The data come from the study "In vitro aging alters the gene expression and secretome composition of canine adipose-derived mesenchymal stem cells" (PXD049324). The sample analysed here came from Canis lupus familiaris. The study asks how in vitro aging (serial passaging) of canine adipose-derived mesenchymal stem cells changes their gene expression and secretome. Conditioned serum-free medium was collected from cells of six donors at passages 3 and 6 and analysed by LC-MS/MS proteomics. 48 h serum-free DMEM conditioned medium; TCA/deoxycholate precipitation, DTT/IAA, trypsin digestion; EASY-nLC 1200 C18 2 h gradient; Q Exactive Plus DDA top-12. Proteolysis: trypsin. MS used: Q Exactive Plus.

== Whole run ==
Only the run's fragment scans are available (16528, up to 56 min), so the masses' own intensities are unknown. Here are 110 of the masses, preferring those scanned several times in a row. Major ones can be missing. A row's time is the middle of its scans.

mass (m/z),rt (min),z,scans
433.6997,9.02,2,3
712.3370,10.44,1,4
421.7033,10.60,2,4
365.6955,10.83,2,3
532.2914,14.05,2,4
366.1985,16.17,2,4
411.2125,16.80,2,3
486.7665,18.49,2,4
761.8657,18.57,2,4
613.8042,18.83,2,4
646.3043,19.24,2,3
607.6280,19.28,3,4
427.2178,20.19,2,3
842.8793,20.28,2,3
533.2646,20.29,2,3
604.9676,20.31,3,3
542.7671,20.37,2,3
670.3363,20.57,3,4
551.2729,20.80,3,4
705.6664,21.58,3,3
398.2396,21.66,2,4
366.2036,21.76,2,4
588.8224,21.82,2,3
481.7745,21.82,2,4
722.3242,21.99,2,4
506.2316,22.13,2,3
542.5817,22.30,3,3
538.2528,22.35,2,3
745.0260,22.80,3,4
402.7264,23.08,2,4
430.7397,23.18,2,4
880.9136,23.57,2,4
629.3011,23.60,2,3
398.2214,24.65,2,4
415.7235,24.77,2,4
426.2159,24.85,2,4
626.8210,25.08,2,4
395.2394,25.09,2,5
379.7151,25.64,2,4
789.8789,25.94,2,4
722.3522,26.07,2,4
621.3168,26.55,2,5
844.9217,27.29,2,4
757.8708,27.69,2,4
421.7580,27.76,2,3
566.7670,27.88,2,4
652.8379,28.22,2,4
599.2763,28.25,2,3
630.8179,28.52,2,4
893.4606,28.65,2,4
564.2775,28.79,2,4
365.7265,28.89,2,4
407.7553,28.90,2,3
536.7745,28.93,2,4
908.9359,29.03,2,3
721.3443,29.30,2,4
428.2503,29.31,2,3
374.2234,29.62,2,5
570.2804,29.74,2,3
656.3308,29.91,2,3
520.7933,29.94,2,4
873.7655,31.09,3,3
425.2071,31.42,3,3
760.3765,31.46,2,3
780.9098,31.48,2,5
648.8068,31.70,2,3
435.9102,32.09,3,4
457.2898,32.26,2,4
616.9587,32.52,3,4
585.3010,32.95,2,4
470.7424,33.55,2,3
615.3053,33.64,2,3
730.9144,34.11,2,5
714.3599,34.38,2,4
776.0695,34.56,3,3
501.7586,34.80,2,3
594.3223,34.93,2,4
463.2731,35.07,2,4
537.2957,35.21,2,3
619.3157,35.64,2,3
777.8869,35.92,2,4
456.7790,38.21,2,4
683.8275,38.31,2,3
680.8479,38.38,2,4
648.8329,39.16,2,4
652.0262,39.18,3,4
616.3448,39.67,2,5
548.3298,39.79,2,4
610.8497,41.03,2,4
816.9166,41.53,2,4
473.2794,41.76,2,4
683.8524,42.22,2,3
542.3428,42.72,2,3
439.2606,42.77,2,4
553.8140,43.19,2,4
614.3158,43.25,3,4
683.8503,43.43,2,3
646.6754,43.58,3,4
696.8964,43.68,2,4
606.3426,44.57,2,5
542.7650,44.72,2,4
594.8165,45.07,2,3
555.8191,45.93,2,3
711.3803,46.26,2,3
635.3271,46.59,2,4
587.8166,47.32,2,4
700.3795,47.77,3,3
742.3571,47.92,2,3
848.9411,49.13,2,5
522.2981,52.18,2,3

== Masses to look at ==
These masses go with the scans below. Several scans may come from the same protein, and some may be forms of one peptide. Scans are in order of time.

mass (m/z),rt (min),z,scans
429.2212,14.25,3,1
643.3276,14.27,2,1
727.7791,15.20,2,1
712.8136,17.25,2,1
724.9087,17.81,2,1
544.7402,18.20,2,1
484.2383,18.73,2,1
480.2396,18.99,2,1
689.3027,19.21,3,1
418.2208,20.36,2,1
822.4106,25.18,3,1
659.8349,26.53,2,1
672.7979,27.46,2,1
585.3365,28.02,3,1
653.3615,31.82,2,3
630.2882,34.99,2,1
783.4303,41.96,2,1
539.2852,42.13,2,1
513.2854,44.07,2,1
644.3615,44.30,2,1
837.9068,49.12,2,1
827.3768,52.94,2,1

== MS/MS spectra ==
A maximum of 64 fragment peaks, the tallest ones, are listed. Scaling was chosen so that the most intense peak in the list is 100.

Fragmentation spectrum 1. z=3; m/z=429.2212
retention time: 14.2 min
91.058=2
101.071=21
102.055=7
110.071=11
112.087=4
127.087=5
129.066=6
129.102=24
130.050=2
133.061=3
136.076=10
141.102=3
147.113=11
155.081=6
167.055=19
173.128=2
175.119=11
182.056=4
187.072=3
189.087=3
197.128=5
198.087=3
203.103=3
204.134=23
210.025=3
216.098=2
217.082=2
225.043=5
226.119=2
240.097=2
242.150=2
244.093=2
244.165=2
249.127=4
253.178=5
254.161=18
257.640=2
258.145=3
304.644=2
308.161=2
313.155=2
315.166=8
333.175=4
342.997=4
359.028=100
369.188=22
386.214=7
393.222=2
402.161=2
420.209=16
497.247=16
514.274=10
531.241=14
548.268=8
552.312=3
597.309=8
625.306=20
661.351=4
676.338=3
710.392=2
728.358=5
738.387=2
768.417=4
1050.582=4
Peak identities:
101.071  imm Q
102.055  imm E
112.087  imm R-17
129.102  y1-18
147.113  y1
204.134  y2
249.127  b4^2
254.161  b2
304.644  b5-17^2
313.155  b5^2
315.166  y3-18
333.175  y3
369.188  b3
402.161  int QSEG
420.209  y4
497.247  b4
531.241  y5-17
548.268  y5
597.309  a5
625.306  b5
661.351  y6
710.392  a6
738.387  b6
Likeliest peptide: RPDQQLQSEGK - near certain

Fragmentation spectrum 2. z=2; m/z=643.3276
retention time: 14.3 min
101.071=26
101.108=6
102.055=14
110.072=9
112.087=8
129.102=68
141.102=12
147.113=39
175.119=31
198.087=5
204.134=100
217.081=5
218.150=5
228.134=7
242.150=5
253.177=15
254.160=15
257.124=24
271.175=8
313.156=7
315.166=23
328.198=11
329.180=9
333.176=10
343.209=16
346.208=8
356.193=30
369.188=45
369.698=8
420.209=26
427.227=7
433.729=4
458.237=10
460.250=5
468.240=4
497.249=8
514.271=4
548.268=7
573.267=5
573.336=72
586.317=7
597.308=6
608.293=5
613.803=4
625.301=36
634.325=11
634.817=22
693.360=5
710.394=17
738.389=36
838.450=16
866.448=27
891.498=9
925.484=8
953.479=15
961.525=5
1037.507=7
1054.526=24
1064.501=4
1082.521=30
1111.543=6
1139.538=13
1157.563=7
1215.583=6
The same neutral mass as scan 1, at another charge and at about the same time. The peaks in common include scan 1's b5, b5^2, b6, y1, y2, y3, y4 and y5.
Peak identities:
101.071  imm Q
101.108  imm K
102.055  imm E
112.087  imm R-17
129.102  y1-18
147.113  y1
204.134  y2
217.081  int SE
242.150  int QL
254.160  b2
257.124  int QQ
313.156  b5^2
315.166  y3-18
329.180  int LQS
333.176  y3
369.188  b3
369.698  b6^2
420.209  y4
433.729  b7^2
468.240  b8-18^2
497.249  b4
548.268  y5
597.308  a5
625.301  b5
634.325  precursor-18^2
634.817  precursor-17^2
710.394  a6
738.389  b6
838.450  a7
866.448  b7
925.484  a8
953.479  b8
1054.526  a9
1082.521  b9
1111.543  y10-18
1139.538  b10
Likeliest peptide: RPDQQLQSEGK - near certain

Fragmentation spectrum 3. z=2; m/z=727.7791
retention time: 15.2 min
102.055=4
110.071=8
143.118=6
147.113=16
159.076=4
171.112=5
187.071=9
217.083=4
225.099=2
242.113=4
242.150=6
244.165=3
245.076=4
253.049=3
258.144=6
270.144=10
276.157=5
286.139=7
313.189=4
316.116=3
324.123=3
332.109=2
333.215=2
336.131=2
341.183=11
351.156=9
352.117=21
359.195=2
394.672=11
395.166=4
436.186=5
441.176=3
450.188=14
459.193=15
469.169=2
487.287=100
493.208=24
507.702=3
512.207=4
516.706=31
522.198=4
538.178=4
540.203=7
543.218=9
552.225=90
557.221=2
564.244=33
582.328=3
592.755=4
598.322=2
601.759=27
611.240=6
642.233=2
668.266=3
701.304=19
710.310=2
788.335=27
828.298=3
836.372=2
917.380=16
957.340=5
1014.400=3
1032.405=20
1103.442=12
Peak identities:
102.055  imm E
110.071  imm H
143.118  int VA-28
147.113  y1
159.076  int AD-28
171.112  int VA
187.071  int AD
217.083  int ES
225.099  int SH
245.076  int DE
253.049  b2
258.144  y2-18
276.157  y2
286.139  int VAD
316.116  int ADE
324.123  a3
332.109  int DES
351.156  y6^2
352.117  b3
394.672  y7^2
436.186  y3
450.188  y8-18^2
459.193  y8^2
469.169  int DESH
493.208  y4
507.702  y9-18^2
516.706  y9^2
538.178  b5
543.218  y10-18^2
552.225  y10^2
564.244  y5
592.755  y11-18^2
601.759  y11^2
701.304  y6
788.335  y7
917.380  y8
1014.400  y9-18
1032.405  y9
1103.442  y10
Likeliest peptide: TC[+47.9847]VADESHAGC[+57.0215]EK - very likely

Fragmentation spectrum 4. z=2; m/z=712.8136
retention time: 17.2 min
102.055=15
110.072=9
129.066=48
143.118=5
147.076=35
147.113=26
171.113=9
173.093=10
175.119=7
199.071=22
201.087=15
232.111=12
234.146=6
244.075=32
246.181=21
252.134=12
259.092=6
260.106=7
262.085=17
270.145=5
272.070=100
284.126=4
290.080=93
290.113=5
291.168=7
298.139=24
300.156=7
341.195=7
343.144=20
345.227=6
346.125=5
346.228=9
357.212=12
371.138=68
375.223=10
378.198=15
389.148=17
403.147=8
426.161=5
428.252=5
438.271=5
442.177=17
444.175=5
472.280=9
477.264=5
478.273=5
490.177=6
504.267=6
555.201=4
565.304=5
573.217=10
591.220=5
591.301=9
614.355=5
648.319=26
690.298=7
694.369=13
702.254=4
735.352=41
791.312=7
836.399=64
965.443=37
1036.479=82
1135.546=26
Peak identities:
102.055  a1
143.118  int VA-28
147.113  y1
171.113  int VA
173.093  int AE-28
201.087  int AE
232.111  int C[+57.0215]V-28
246.181  y2
259.092  int EE
260.106  int C[+57.0215]V
262.085  a2
272.070  b2-18
290.080  b2
300.156  int VAE
346.125  int SEE
357.212  y3-18
371.138  b3-18
375.223  y3
389.148  b3
403.147  int GSEE
442.177  b4-18
504.267  y4
591.301  y5
648.319  y6
735.352  y7
836.399  y8
965.443  y9
1036.479  y10
1135.546  y11
Likeliest peptide: EC[+57.0215]VAETSGSEEVK - near certain

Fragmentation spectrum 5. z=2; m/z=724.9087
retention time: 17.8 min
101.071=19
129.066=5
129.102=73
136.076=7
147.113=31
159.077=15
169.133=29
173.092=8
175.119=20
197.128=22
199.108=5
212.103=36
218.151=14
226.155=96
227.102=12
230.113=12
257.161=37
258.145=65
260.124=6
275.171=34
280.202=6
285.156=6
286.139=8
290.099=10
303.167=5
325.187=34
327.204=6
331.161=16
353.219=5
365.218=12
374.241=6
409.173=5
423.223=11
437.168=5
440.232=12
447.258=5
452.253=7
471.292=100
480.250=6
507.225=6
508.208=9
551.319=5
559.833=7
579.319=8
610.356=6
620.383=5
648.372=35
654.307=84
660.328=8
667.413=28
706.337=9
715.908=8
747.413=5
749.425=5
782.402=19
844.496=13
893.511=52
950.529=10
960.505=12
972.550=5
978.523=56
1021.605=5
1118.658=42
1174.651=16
Peak identities:
101.071  imm Q
129.102  y1-18
147.113  y1
159.077  b2
169.133  int PV-28
173.092  int AT
197.128  int PV
199.108  int TP
212.103  b3-18
226.155  int PK
227.102  int PE
230.113  b3
257.161  y2-18
258.145  y2-17
260.124  int SAT
275.171  y2
303.167  a4
325.187  int PVQ
327.204  int TPK
331.161  b4
374.241  y3
423.223  int PEPV
440.232  b9^2
447.258  y8^2
452.253  int PKPE
471.292  y4
551.319  y10-17^2
559.833  y10^2
579.319  b12-17^2
610.356  y11^2
648.372  int PKPEPV
667.413  y6
715.908  precursor-18^2
782.402  b8
893.511  y8
950.529  a10
978.523  b10
1021.605  y9
1118.658  y10
1174.651  b12
Likeliest peptide: ASATPKPEPVPVQK - near certain

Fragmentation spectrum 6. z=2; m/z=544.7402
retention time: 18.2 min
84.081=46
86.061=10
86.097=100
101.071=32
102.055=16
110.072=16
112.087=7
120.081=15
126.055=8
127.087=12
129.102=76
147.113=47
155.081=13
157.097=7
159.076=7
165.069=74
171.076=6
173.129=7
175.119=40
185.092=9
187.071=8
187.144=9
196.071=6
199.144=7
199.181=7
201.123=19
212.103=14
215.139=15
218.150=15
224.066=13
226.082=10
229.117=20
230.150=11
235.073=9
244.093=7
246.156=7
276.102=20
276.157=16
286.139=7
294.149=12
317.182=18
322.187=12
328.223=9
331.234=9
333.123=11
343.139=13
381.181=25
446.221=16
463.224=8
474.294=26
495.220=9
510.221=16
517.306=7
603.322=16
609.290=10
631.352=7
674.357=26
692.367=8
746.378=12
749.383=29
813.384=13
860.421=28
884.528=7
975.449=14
Peak identities:
84.081  imm K-17
101.071  imm Q
102.055  imm E
120.081  imm F
129.102  y1-18
147.113  y1
212.103  b2-64
230.150  y2-64
276.102  b2
294.149  y2
317.182  y3-64
333.123  b3
381.181  y3
510.221  y4
609.290  y5
692.367  y6-64
749.383  y7-64
813.384  y7
Likeliest peptide: M[+15.9949]QGFVESM[+15.9949]K - very likely

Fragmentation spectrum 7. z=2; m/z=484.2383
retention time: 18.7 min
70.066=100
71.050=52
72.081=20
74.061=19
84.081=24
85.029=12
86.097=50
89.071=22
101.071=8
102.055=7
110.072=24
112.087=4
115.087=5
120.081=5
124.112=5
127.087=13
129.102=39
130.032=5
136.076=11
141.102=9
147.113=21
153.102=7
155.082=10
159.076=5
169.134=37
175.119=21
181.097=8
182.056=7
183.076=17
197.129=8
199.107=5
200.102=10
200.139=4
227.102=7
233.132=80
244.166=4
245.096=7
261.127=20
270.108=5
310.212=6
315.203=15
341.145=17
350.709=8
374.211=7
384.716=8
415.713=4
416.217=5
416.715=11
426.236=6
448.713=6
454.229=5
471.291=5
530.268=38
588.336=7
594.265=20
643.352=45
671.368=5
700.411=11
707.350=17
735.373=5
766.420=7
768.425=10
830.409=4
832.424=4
Peak identities:
86.097  imm L/I
112.087  imm R-17
175.119  y1
197.129  b2-64
233.132  a2
261.127  b2
310.212  b3-64
374.211  b3
530.268  y6-64
594.265  y6
643.352  y7-64
707.350  y7
Likeliest peptide: M[+15.9949]ILGGSM[+15.9949]AR - very likely

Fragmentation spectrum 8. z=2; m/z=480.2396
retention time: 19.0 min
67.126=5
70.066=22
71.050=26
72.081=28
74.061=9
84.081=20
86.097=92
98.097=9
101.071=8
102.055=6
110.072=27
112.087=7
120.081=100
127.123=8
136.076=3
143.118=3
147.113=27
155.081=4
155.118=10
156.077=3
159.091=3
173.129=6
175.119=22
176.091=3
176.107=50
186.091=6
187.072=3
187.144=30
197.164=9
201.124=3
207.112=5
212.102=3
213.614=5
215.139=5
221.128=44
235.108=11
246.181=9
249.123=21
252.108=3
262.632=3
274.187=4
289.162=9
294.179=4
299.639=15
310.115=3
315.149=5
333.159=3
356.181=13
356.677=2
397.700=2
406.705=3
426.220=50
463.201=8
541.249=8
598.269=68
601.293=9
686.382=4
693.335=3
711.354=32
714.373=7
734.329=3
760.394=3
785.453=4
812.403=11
Peak identities:
74.061  imm T
86.097  imm L/I
110.072  imm H
112.087  imm R-17
120.081  imm F
175.119  y1
187.144  int TI-28
215.139  int TI
221.128  a2
249.123  b2
252.108  int HN
289.162  y2
299.639  y5^2
310.115  int GDH
356.181  y6^2
397.700  y7-18^2
406.705  y7^2
426.220  y3
541.249  y4
598.269  y5
693.335  y6-18
711.354  y6
812.403  y7
Likeliest peptide: FTIGDHNR - near certain

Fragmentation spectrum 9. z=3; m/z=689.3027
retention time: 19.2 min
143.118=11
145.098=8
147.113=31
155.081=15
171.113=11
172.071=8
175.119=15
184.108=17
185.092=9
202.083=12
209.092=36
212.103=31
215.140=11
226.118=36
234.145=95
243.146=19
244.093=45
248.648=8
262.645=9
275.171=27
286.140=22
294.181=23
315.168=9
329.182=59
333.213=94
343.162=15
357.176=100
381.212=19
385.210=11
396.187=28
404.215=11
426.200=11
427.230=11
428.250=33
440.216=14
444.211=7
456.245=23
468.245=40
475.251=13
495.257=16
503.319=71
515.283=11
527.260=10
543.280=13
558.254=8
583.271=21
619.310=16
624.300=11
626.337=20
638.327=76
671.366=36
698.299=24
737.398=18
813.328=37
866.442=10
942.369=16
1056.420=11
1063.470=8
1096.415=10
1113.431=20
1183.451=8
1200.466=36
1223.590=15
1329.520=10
Peak identities:
147.113  y1
226.118  b2-17
243.146  b2
262.645  b5^2
294.181  y2
343.162  int NVE
381.212  y3
396.187  int PSPN
427.230  b4
440.216  int PNVE
468.245  y4
495.257  int PSPNV
583.271  y5
624.300  int PSPNVE
638.327  b6
698.299  y6
737.398  b7
813.328  y7
866.442  b8
942.369  y8
1056.420  y9
1096.415  y10-17
1113.431  y10
1183.451  y11-17
1200.466  y11
1329.520  y12
Likeliest peptide: NKPSPNVESGNEDDDSSFK - near certain

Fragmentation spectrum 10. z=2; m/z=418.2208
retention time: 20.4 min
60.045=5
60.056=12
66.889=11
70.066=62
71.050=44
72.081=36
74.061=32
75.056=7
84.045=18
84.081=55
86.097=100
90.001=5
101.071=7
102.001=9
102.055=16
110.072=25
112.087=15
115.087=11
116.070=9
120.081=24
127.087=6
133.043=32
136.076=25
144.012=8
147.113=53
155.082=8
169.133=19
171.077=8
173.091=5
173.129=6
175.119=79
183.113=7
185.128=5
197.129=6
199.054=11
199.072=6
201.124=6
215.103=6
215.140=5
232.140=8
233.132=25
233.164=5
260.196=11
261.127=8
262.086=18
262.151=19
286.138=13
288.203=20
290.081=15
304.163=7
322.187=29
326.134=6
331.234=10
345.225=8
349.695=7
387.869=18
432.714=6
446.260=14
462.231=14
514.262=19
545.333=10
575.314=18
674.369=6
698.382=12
Peak identities:
60.045  imm S
84.045  imm E-18
86.097  imm L/I
102.055  imm E
112.087  imm R-17
175.119  y1
197.129  b2-64
233.132  a2
261.127  b2
262.151  y2
462.231  y4
575.314  y5
Likeliest peptide: M[+15.9949]LLAESR - near certain

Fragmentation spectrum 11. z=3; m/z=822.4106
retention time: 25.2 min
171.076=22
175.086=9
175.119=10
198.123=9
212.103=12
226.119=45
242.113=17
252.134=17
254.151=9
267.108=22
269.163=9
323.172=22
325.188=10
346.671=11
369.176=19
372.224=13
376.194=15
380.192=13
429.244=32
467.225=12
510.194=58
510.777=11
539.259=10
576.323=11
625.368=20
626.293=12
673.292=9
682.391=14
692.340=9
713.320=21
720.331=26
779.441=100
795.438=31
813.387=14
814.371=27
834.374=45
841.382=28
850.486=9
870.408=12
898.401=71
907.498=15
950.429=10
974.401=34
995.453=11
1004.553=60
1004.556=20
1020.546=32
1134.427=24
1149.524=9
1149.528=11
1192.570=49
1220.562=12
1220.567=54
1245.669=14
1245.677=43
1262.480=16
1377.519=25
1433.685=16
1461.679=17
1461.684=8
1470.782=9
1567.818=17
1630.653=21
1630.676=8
Peak identities: no ion series assigned
Likeliest peptide: no confident match

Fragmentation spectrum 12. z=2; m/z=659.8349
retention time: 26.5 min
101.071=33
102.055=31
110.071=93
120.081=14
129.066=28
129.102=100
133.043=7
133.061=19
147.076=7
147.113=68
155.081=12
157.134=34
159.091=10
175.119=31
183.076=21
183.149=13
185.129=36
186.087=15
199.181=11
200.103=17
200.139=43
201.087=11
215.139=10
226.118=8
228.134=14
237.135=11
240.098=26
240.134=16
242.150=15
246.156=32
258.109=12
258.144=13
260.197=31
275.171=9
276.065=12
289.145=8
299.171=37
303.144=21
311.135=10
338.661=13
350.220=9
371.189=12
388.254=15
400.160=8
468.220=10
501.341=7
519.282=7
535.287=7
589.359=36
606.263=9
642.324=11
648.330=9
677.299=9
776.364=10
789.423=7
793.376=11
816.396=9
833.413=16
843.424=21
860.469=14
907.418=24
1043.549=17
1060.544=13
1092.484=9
Peak identities:
101.071  imm Q
102.055  imm E
129.102  y1-18
147.113  y1
157.134  a2
185.129  b2
258.144  y2-17
275.171  y2
299.171  b3
388.254  y3
535.287  y4
793.376  y6
843.424  y7-64
907.418  y7
Likeliest peptide: LANINEEM[+15.9949]LQK - near certain

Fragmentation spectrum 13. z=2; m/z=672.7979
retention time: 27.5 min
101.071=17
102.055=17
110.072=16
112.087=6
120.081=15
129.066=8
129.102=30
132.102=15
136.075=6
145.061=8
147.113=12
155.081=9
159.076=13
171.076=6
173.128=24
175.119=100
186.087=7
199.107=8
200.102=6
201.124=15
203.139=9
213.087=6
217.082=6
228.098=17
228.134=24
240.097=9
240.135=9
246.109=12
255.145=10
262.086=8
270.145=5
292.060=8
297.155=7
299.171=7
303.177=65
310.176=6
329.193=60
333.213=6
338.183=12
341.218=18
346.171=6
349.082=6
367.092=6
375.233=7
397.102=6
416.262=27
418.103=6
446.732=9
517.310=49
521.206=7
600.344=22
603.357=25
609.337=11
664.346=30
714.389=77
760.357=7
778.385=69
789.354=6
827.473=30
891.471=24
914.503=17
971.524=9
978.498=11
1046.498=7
Peak identities:
101.071  imm Q
112.087  imm R-17
175.119  y1
228.098  int TGS-18
246.109  int TGS
292.060  b3-18
303.177  y2
349.082  b4-18
367.092  b4
397.102  int C[+47.9847]TGS
416.262  y3
517.310  y4
600.344  y5-64
664.346  y5
714.389  y6-64
778.385  y6
827.473  y7-64
891.471  y7
914.503  y8-64
971.524  y9-64
978.498  y8
Likeliest peptide: GC[+47.9847]TGSLNM[+15.9949]TLQR - very likely

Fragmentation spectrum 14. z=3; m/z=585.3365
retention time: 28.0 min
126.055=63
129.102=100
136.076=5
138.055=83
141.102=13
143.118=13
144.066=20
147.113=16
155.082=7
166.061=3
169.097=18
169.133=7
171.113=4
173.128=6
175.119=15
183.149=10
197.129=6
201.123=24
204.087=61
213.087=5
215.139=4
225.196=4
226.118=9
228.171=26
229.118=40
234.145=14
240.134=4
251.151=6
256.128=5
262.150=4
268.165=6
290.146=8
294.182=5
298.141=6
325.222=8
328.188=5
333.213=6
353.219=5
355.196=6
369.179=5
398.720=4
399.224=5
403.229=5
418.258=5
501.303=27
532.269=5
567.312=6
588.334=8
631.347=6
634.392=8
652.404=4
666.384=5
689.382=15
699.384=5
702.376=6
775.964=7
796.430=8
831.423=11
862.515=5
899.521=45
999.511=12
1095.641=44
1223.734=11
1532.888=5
Peak identities:
129.102  y1-18
138.055  HexNAc fragment oxonium
141.102  int PA-28
143.118  int AV-28
144.066  HexNAc fragment oxonium
147.113  y1
169.097  int PA
169.133  int PV-28
171.113  int AV
197.129  int PV
201.123  a2
204.087  HexNAc oxonium
215.139  int IT
228.171  int VK
229.118  b2
234.145  y2
256.128  int SPA
268.165  b5-18^2
294.182  int PVP
325.222  int VKP
328.188  b3
333.213  y3
355.196  int SPAV
399.224  int PITS
501.303  y5
567.312  int PITSPA
588.334  y6
634.392  b6-18
652.404  b6
689.382  y7
775.964  Y0^2
899.521  y9
1095.641  y11
1223.734  y12
Likeliest peptide: EVVKPVPITSPAVSK + O-linked sugar of composition HexNAc1 (+203.079 Da) (site open) - very likely

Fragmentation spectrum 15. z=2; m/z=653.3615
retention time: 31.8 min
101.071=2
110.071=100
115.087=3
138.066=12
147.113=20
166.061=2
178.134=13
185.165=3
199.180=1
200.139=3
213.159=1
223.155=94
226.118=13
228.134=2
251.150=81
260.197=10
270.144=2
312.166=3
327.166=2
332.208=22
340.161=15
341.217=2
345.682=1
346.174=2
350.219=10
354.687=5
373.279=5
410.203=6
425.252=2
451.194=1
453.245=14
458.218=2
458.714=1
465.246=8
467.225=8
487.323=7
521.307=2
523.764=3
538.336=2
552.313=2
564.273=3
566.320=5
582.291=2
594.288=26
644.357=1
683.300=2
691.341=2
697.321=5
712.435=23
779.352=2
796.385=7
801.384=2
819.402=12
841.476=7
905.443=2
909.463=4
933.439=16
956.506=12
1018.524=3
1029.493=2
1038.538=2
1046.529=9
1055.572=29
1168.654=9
Peak identities:
101.071  imm Q
110.071  imm H
147.113  y1
185.165  int LV-28
200.139  int NL-28
213.159  int LV
223.155  a2
226.118  int PQ
228.134  int NL
251.150  b2
260.197  y2
332.208  b3-18
340.161  int PQN
341.217  int NLI
346.174  b6^2
350.219  b3
373.279  y3
410.203  b7^2
453.245  int PQNL
458.218  b8-18^2
458.714  b8-17^2
465.246  b4
467.225  b8^2
487.323  y4
523.764  b9^2
594.288  b5
644.357  precursor-18^2
691.341  b6
712.435  y6
801.384  b7-18
819.402  b7
841.476  y7
905.443  a8
933.439  b8
956.506  y8
1018.524  a9
1029.493  b9-17
1038.538  y9-17
1046.529  b9
1055.572  y9
1168.654  y10
Likeliest peptide: HLVDEPQNLIK - near certain

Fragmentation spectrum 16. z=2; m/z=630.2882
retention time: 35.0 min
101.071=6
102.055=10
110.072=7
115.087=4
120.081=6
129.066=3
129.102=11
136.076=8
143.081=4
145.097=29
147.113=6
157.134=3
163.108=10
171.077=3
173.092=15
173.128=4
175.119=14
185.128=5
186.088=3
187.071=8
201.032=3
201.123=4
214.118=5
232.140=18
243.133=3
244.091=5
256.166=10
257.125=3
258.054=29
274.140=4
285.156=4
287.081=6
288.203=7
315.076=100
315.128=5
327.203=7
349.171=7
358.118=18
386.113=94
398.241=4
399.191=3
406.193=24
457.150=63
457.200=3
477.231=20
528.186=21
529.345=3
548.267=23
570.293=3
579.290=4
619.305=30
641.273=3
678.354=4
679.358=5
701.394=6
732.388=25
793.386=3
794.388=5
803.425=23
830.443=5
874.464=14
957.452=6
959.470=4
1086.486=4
Peak identities: no ion series assigned
Likeliest peptide: not identified

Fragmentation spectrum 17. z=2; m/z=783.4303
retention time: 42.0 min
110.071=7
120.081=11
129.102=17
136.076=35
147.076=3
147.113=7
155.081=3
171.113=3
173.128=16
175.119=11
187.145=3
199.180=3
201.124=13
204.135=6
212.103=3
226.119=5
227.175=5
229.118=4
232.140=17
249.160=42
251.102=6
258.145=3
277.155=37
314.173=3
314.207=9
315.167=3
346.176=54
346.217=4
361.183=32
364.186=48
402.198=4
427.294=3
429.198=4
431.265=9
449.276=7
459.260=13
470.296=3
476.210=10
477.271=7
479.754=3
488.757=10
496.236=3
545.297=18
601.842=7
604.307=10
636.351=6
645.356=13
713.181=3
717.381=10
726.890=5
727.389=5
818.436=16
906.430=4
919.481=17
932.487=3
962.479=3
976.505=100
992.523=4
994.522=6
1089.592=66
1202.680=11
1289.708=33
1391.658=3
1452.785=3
Peak identities:
136.076  imm Y
171.113  int LG
173.128  int SI-28
175.119  y1
199.180  int IL-28
201.124  int SI
227.175  int IL
232.140  y2
249.160  a2
251.102  int YS
277.155  b2
314.207  int SIL
346.176  b3-18
361.183  y3
364.186  b3
449.276  a4
459.260  b4-18
476.210  y4
477.271  b4
479.754  y9-18^2
488.757  y9^2
545.297  y10^2
601.842  y11^2
604.307  y5
636.351  y12-18^2
645.356  y12^2
717.381  y6
726.890  y13^2
727.389  y13^2 13C
818.436  y7
919.481  y8
976.505  y9
1089.592  y10
1202.680  y11
1289.708  y12
1452.785  y13
Likeliest peptide: LYSILGTTLKDEGR - near certain

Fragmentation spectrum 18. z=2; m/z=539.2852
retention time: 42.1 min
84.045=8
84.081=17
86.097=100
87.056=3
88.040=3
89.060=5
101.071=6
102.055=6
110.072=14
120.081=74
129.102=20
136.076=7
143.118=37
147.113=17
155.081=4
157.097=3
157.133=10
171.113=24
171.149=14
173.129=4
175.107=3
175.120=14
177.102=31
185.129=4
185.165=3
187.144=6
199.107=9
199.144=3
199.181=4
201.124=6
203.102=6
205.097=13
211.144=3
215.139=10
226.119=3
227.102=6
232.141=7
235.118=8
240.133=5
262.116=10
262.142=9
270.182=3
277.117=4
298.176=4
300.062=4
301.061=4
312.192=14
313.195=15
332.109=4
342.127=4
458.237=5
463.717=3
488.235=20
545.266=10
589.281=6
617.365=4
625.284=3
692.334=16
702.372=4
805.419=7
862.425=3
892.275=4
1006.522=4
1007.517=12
Peak identities:
84.045  imm E-18
84.081  imm K-17
86.097  imm L/I
88.040  imm D
102.055  imm E
120.081  imm F
129.102  y1-18
143.118  int GL-28
147.113  y1
171.113  int GL
177.102  a2
187.144  int LT-28
199.107  int TP
205.097  b2
215.139  int LT
227.102  int PE
262.116  b3
262.142  y2
312.192  int LTP
342.127  int PED
488.235  y4
589.281  y5
702.372  y6
Likeliest peptide: GFGLLTPEDK with an M+1 precursor - very likely

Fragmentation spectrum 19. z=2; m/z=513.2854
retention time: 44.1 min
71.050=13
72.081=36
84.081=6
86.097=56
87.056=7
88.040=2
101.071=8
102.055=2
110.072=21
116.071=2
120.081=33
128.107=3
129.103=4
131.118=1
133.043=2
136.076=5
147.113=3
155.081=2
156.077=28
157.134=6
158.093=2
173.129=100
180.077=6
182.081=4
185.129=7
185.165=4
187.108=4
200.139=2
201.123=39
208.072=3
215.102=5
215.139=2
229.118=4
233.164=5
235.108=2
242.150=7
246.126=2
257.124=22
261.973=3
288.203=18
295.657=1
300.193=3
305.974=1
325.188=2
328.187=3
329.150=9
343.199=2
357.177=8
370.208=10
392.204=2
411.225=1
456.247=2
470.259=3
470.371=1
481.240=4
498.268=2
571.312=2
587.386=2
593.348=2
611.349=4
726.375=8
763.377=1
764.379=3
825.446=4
Peak identities:
72.081  imm V
86.097  imm L/I
88.040  imm D
101.071  imm Q
110.072  imm H
156.077  y1
173.129  a2
187.108  int VD-28
201.123  b2
215.102  int VD
215.139  int LT
229.118  int DL
242.150  int LQ
257.124  y2
300.193  b3
325.188  int QLT-18
328.187  int LVD
343.199  int QLT
357.177  int DLQ
370.208  y3
456.247  int VDLQ
470.259  int DLQL
481.240  y4-17
498.268  y4
611.349  y5
726.375  y6
825.446  y7
Likeliest peptide: SLVDLQLTH - near certain

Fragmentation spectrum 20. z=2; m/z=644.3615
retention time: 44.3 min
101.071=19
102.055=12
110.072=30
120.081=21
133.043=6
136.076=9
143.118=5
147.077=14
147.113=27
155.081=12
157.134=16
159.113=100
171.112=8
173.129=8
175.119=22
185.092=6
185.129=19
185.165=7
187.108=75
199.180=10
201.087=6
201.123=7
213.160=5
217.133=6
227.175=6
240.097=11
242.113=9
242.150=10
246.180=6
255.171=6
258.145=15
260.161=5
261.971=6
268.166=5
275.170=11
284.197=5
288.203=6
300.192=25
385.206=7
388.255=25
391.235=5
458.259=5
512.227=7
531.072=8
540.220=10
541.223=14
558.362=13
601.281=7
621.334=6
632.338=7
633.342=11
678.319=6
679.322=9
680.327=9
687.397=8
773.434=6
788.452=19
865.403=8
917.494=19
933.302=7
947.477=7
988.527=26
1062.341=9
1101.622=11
Peak identities:
101.071  imm Q
102.055  imm E
143.118  int GI-28
147.113  y1
157.134  int LA-28
159.113  a2
171.112  int GI
185.129  int LA
185.165  int VL-28
187.108  b2
199.180  int IL-28
201.087  int AE
213.160  int VL
227.175  int IL
242.150  int LQ
258.145  y2-17
275.170  y2
284.197  int VLA
300.192  b3
388.255  y3
558.362  y5
687.397  y6
788.452  y7
917.494  y8
988.527  y9
1101.622  y10
Likeliest peptide: SVLAETEGILQK - near certain

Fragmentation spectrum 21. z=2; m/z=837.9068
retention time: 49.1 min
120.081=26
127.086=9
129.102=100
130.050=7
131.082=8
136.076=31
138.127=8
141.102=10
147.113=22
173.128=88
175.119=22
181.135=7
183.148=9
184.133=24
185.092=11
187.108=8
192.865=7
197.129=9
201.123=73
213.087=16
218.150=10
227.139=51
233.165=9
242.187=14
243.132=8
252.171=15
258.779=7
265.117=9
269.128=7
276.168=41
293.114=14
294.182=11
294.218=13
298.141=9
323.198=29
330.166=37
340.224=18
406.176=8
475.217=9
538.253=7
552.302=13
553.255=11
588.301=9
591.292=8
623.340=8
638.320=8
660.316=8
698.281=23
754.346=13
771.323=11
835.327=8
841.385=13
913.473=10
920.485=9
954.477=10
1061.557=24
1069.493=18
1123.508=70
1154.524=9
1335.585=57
Peak identities:
129.102  y1-18
136.076  imm Y
147.113  y1
173.128  a2
201.123  b2
218.150  y2
330.166  b3
475.217  b4-18
588.301  b5-18
591.292  y5
841.385  y7
954.477  y8
1069.493  y9
Likeliest peptide: SLEYLDLSYNQMAK - near certain

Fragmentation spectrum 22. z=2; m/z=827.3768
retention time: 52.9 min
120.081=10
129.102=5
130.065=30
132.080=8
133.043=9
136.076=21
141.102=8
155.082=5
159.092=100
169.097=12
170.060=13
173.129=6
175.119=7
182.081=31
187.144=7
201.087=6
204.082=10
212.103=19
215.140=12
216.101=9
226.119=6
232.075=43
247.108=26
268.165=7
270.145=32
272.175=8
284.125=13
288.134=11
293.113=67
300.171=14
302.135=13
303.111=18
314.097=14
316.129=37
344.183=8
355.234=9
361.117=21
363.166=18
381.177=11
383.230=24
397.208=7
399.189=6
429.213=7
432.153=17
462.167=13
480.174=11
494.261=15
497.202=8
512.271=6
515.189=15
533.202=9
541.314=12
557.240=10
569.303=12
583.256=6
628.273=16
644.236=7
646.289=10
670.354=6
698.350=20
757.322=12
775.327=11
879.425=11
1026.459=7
Peak identities:
133.043  imm C(cam)
136.076  imm Y
141.102  int PA-28
159.092  imm W
169.097  int PA
182.081  y1
187.144  int TI-28
201.087  int AE
204.082  a2
215.140  int TI
232.075  b2
270.145  int PAT
272.175  int LW-28
284.125  int AET-18
288.134  int WE-28
293.113  y2-18
300.171  int LW
302.135  int AET
303.111  b3
316.129  int WE
344.183  int ETI
361.117  int C[+57.0215]AE
383.230  int PATL
399.189  int EPAT
429.213  int LWE
432.153  b4
462.167  int C[+57.0215]AET
497.202  y3
515.189  b5-18
533.202  b5
628.273  b6-18
646.289  b6
698.350  int PATLWE
757.322  b7-18
775.327  b7
879.425  y7
1026.459  b10-18
Likeliest peptide: AC[+57.0215]AETIEPATLWEY - near certain

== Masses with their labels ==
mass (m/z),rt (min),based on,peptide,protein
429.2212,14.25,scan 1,RPDQQLQSEGK,SERBP1
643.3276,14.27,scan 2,RPDQQLQSEGK,SERBP1
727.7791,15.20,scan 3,TC[+47.9847]VADESHAGC[+57.0215]EK,"ALB of Bos taurus, a contaminant"
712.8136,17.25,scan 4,EC[+57.0215]VAETSGSEEVK,KTN1
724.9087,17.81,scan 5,ASATPKPEPVPVQK,PDLIM5
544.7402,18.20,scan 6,M[+15.9949]QGFVESM[+15.9949]K,THBS3
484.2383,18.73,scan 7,M[+15.9949]ILGGSM[+15.9949]AR,THBS3
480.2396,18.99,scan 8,FTIGDHNR,WD repeat-containing protein 1 (A0A8C0SLU8)
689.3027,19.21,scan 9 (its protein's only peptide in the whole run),NKPSPNVESGNEDDDSSFK,Eukaryotic translation initiation factor 5B (A0A8C0NUI3) (rests on one peptide)
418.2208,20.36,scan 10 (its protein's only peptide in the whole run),M[+15.9949]LLAESR,HIP1 (rests on one peptide)
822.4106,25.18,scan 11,unassigned,-
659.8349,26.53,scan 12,LANINEEM[+15.9949]LQK,RARS1
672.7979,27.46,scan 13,GC[+47.9847]TGSLNM[+15.9949]TLQR,PDLIM5
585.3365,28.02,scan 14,EVVKPVPITSPAVSK + O-linked sugar of composition HexNAc1 (+203.079 Da) (site open),PDLIM5
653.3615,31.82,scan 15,HLVDEPQNLIK,"ALB of Bos taurus, a contaminant"
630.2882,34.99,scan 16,unassigned,-
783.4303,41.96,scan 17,LYSILGTTLKDEGR,WD repeat-containing protein 1 (A0A8C0SLU8)
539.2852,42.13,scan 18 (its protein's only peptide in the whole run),GFGLLTPEDK with an M+1 precursor,Poly [ADP-ribose] polymerase (A0A8C0RCY1) (rests on one peptide)
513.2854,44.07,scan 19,SLVDLQLTH,LUM
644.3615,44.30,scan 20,SVLAETEGILQK,KTN1
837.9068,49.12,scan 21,SLEYLDLSYNQMAK,LUM
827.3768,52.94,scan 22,AC[+57.0215]AETIEPATLWEY,Fascin (A0A8C0NCM2)

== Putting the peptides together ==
- Scans 3 and 15: 2 peptides of Albumin (ALB, P02769, Bos taurus), a common contaminant. These scans cover residues 76-88 and 402-412 of its 607 residues.
- Scans 4 and 20: 2 peptides of Kinectin 1 (KTN1, A0A8P0P9Z4). These scans cover residues 1243-1255 and 1280-1291 of its 1435 residues.
- Scans 5, 13 and 14: 3 peptides of PDZ and LIM domain 5 (PDLIM5, A0A8C0T5B6). These scans cover residues 72-97 and 102-116 of its 635 residues.
- Scans 6 and 7: 2 peptides of Thrombospondin-3 (THBS3, A0A8C0PG23). These scans cover residues 180-197 of its 956 residues.
- Scans 8 and 17: 2 peptides of WD repeat-containing protein 1 (A0A8C0SLU8). These scans cover residues 480-487 and 768-781 of its 912 residues.
- Scans 19 and 21: 2 peptides of Lumican (LUM, A0A8C0SV20). These scans cover residues 138-146 and 185-198 of its 338 residues.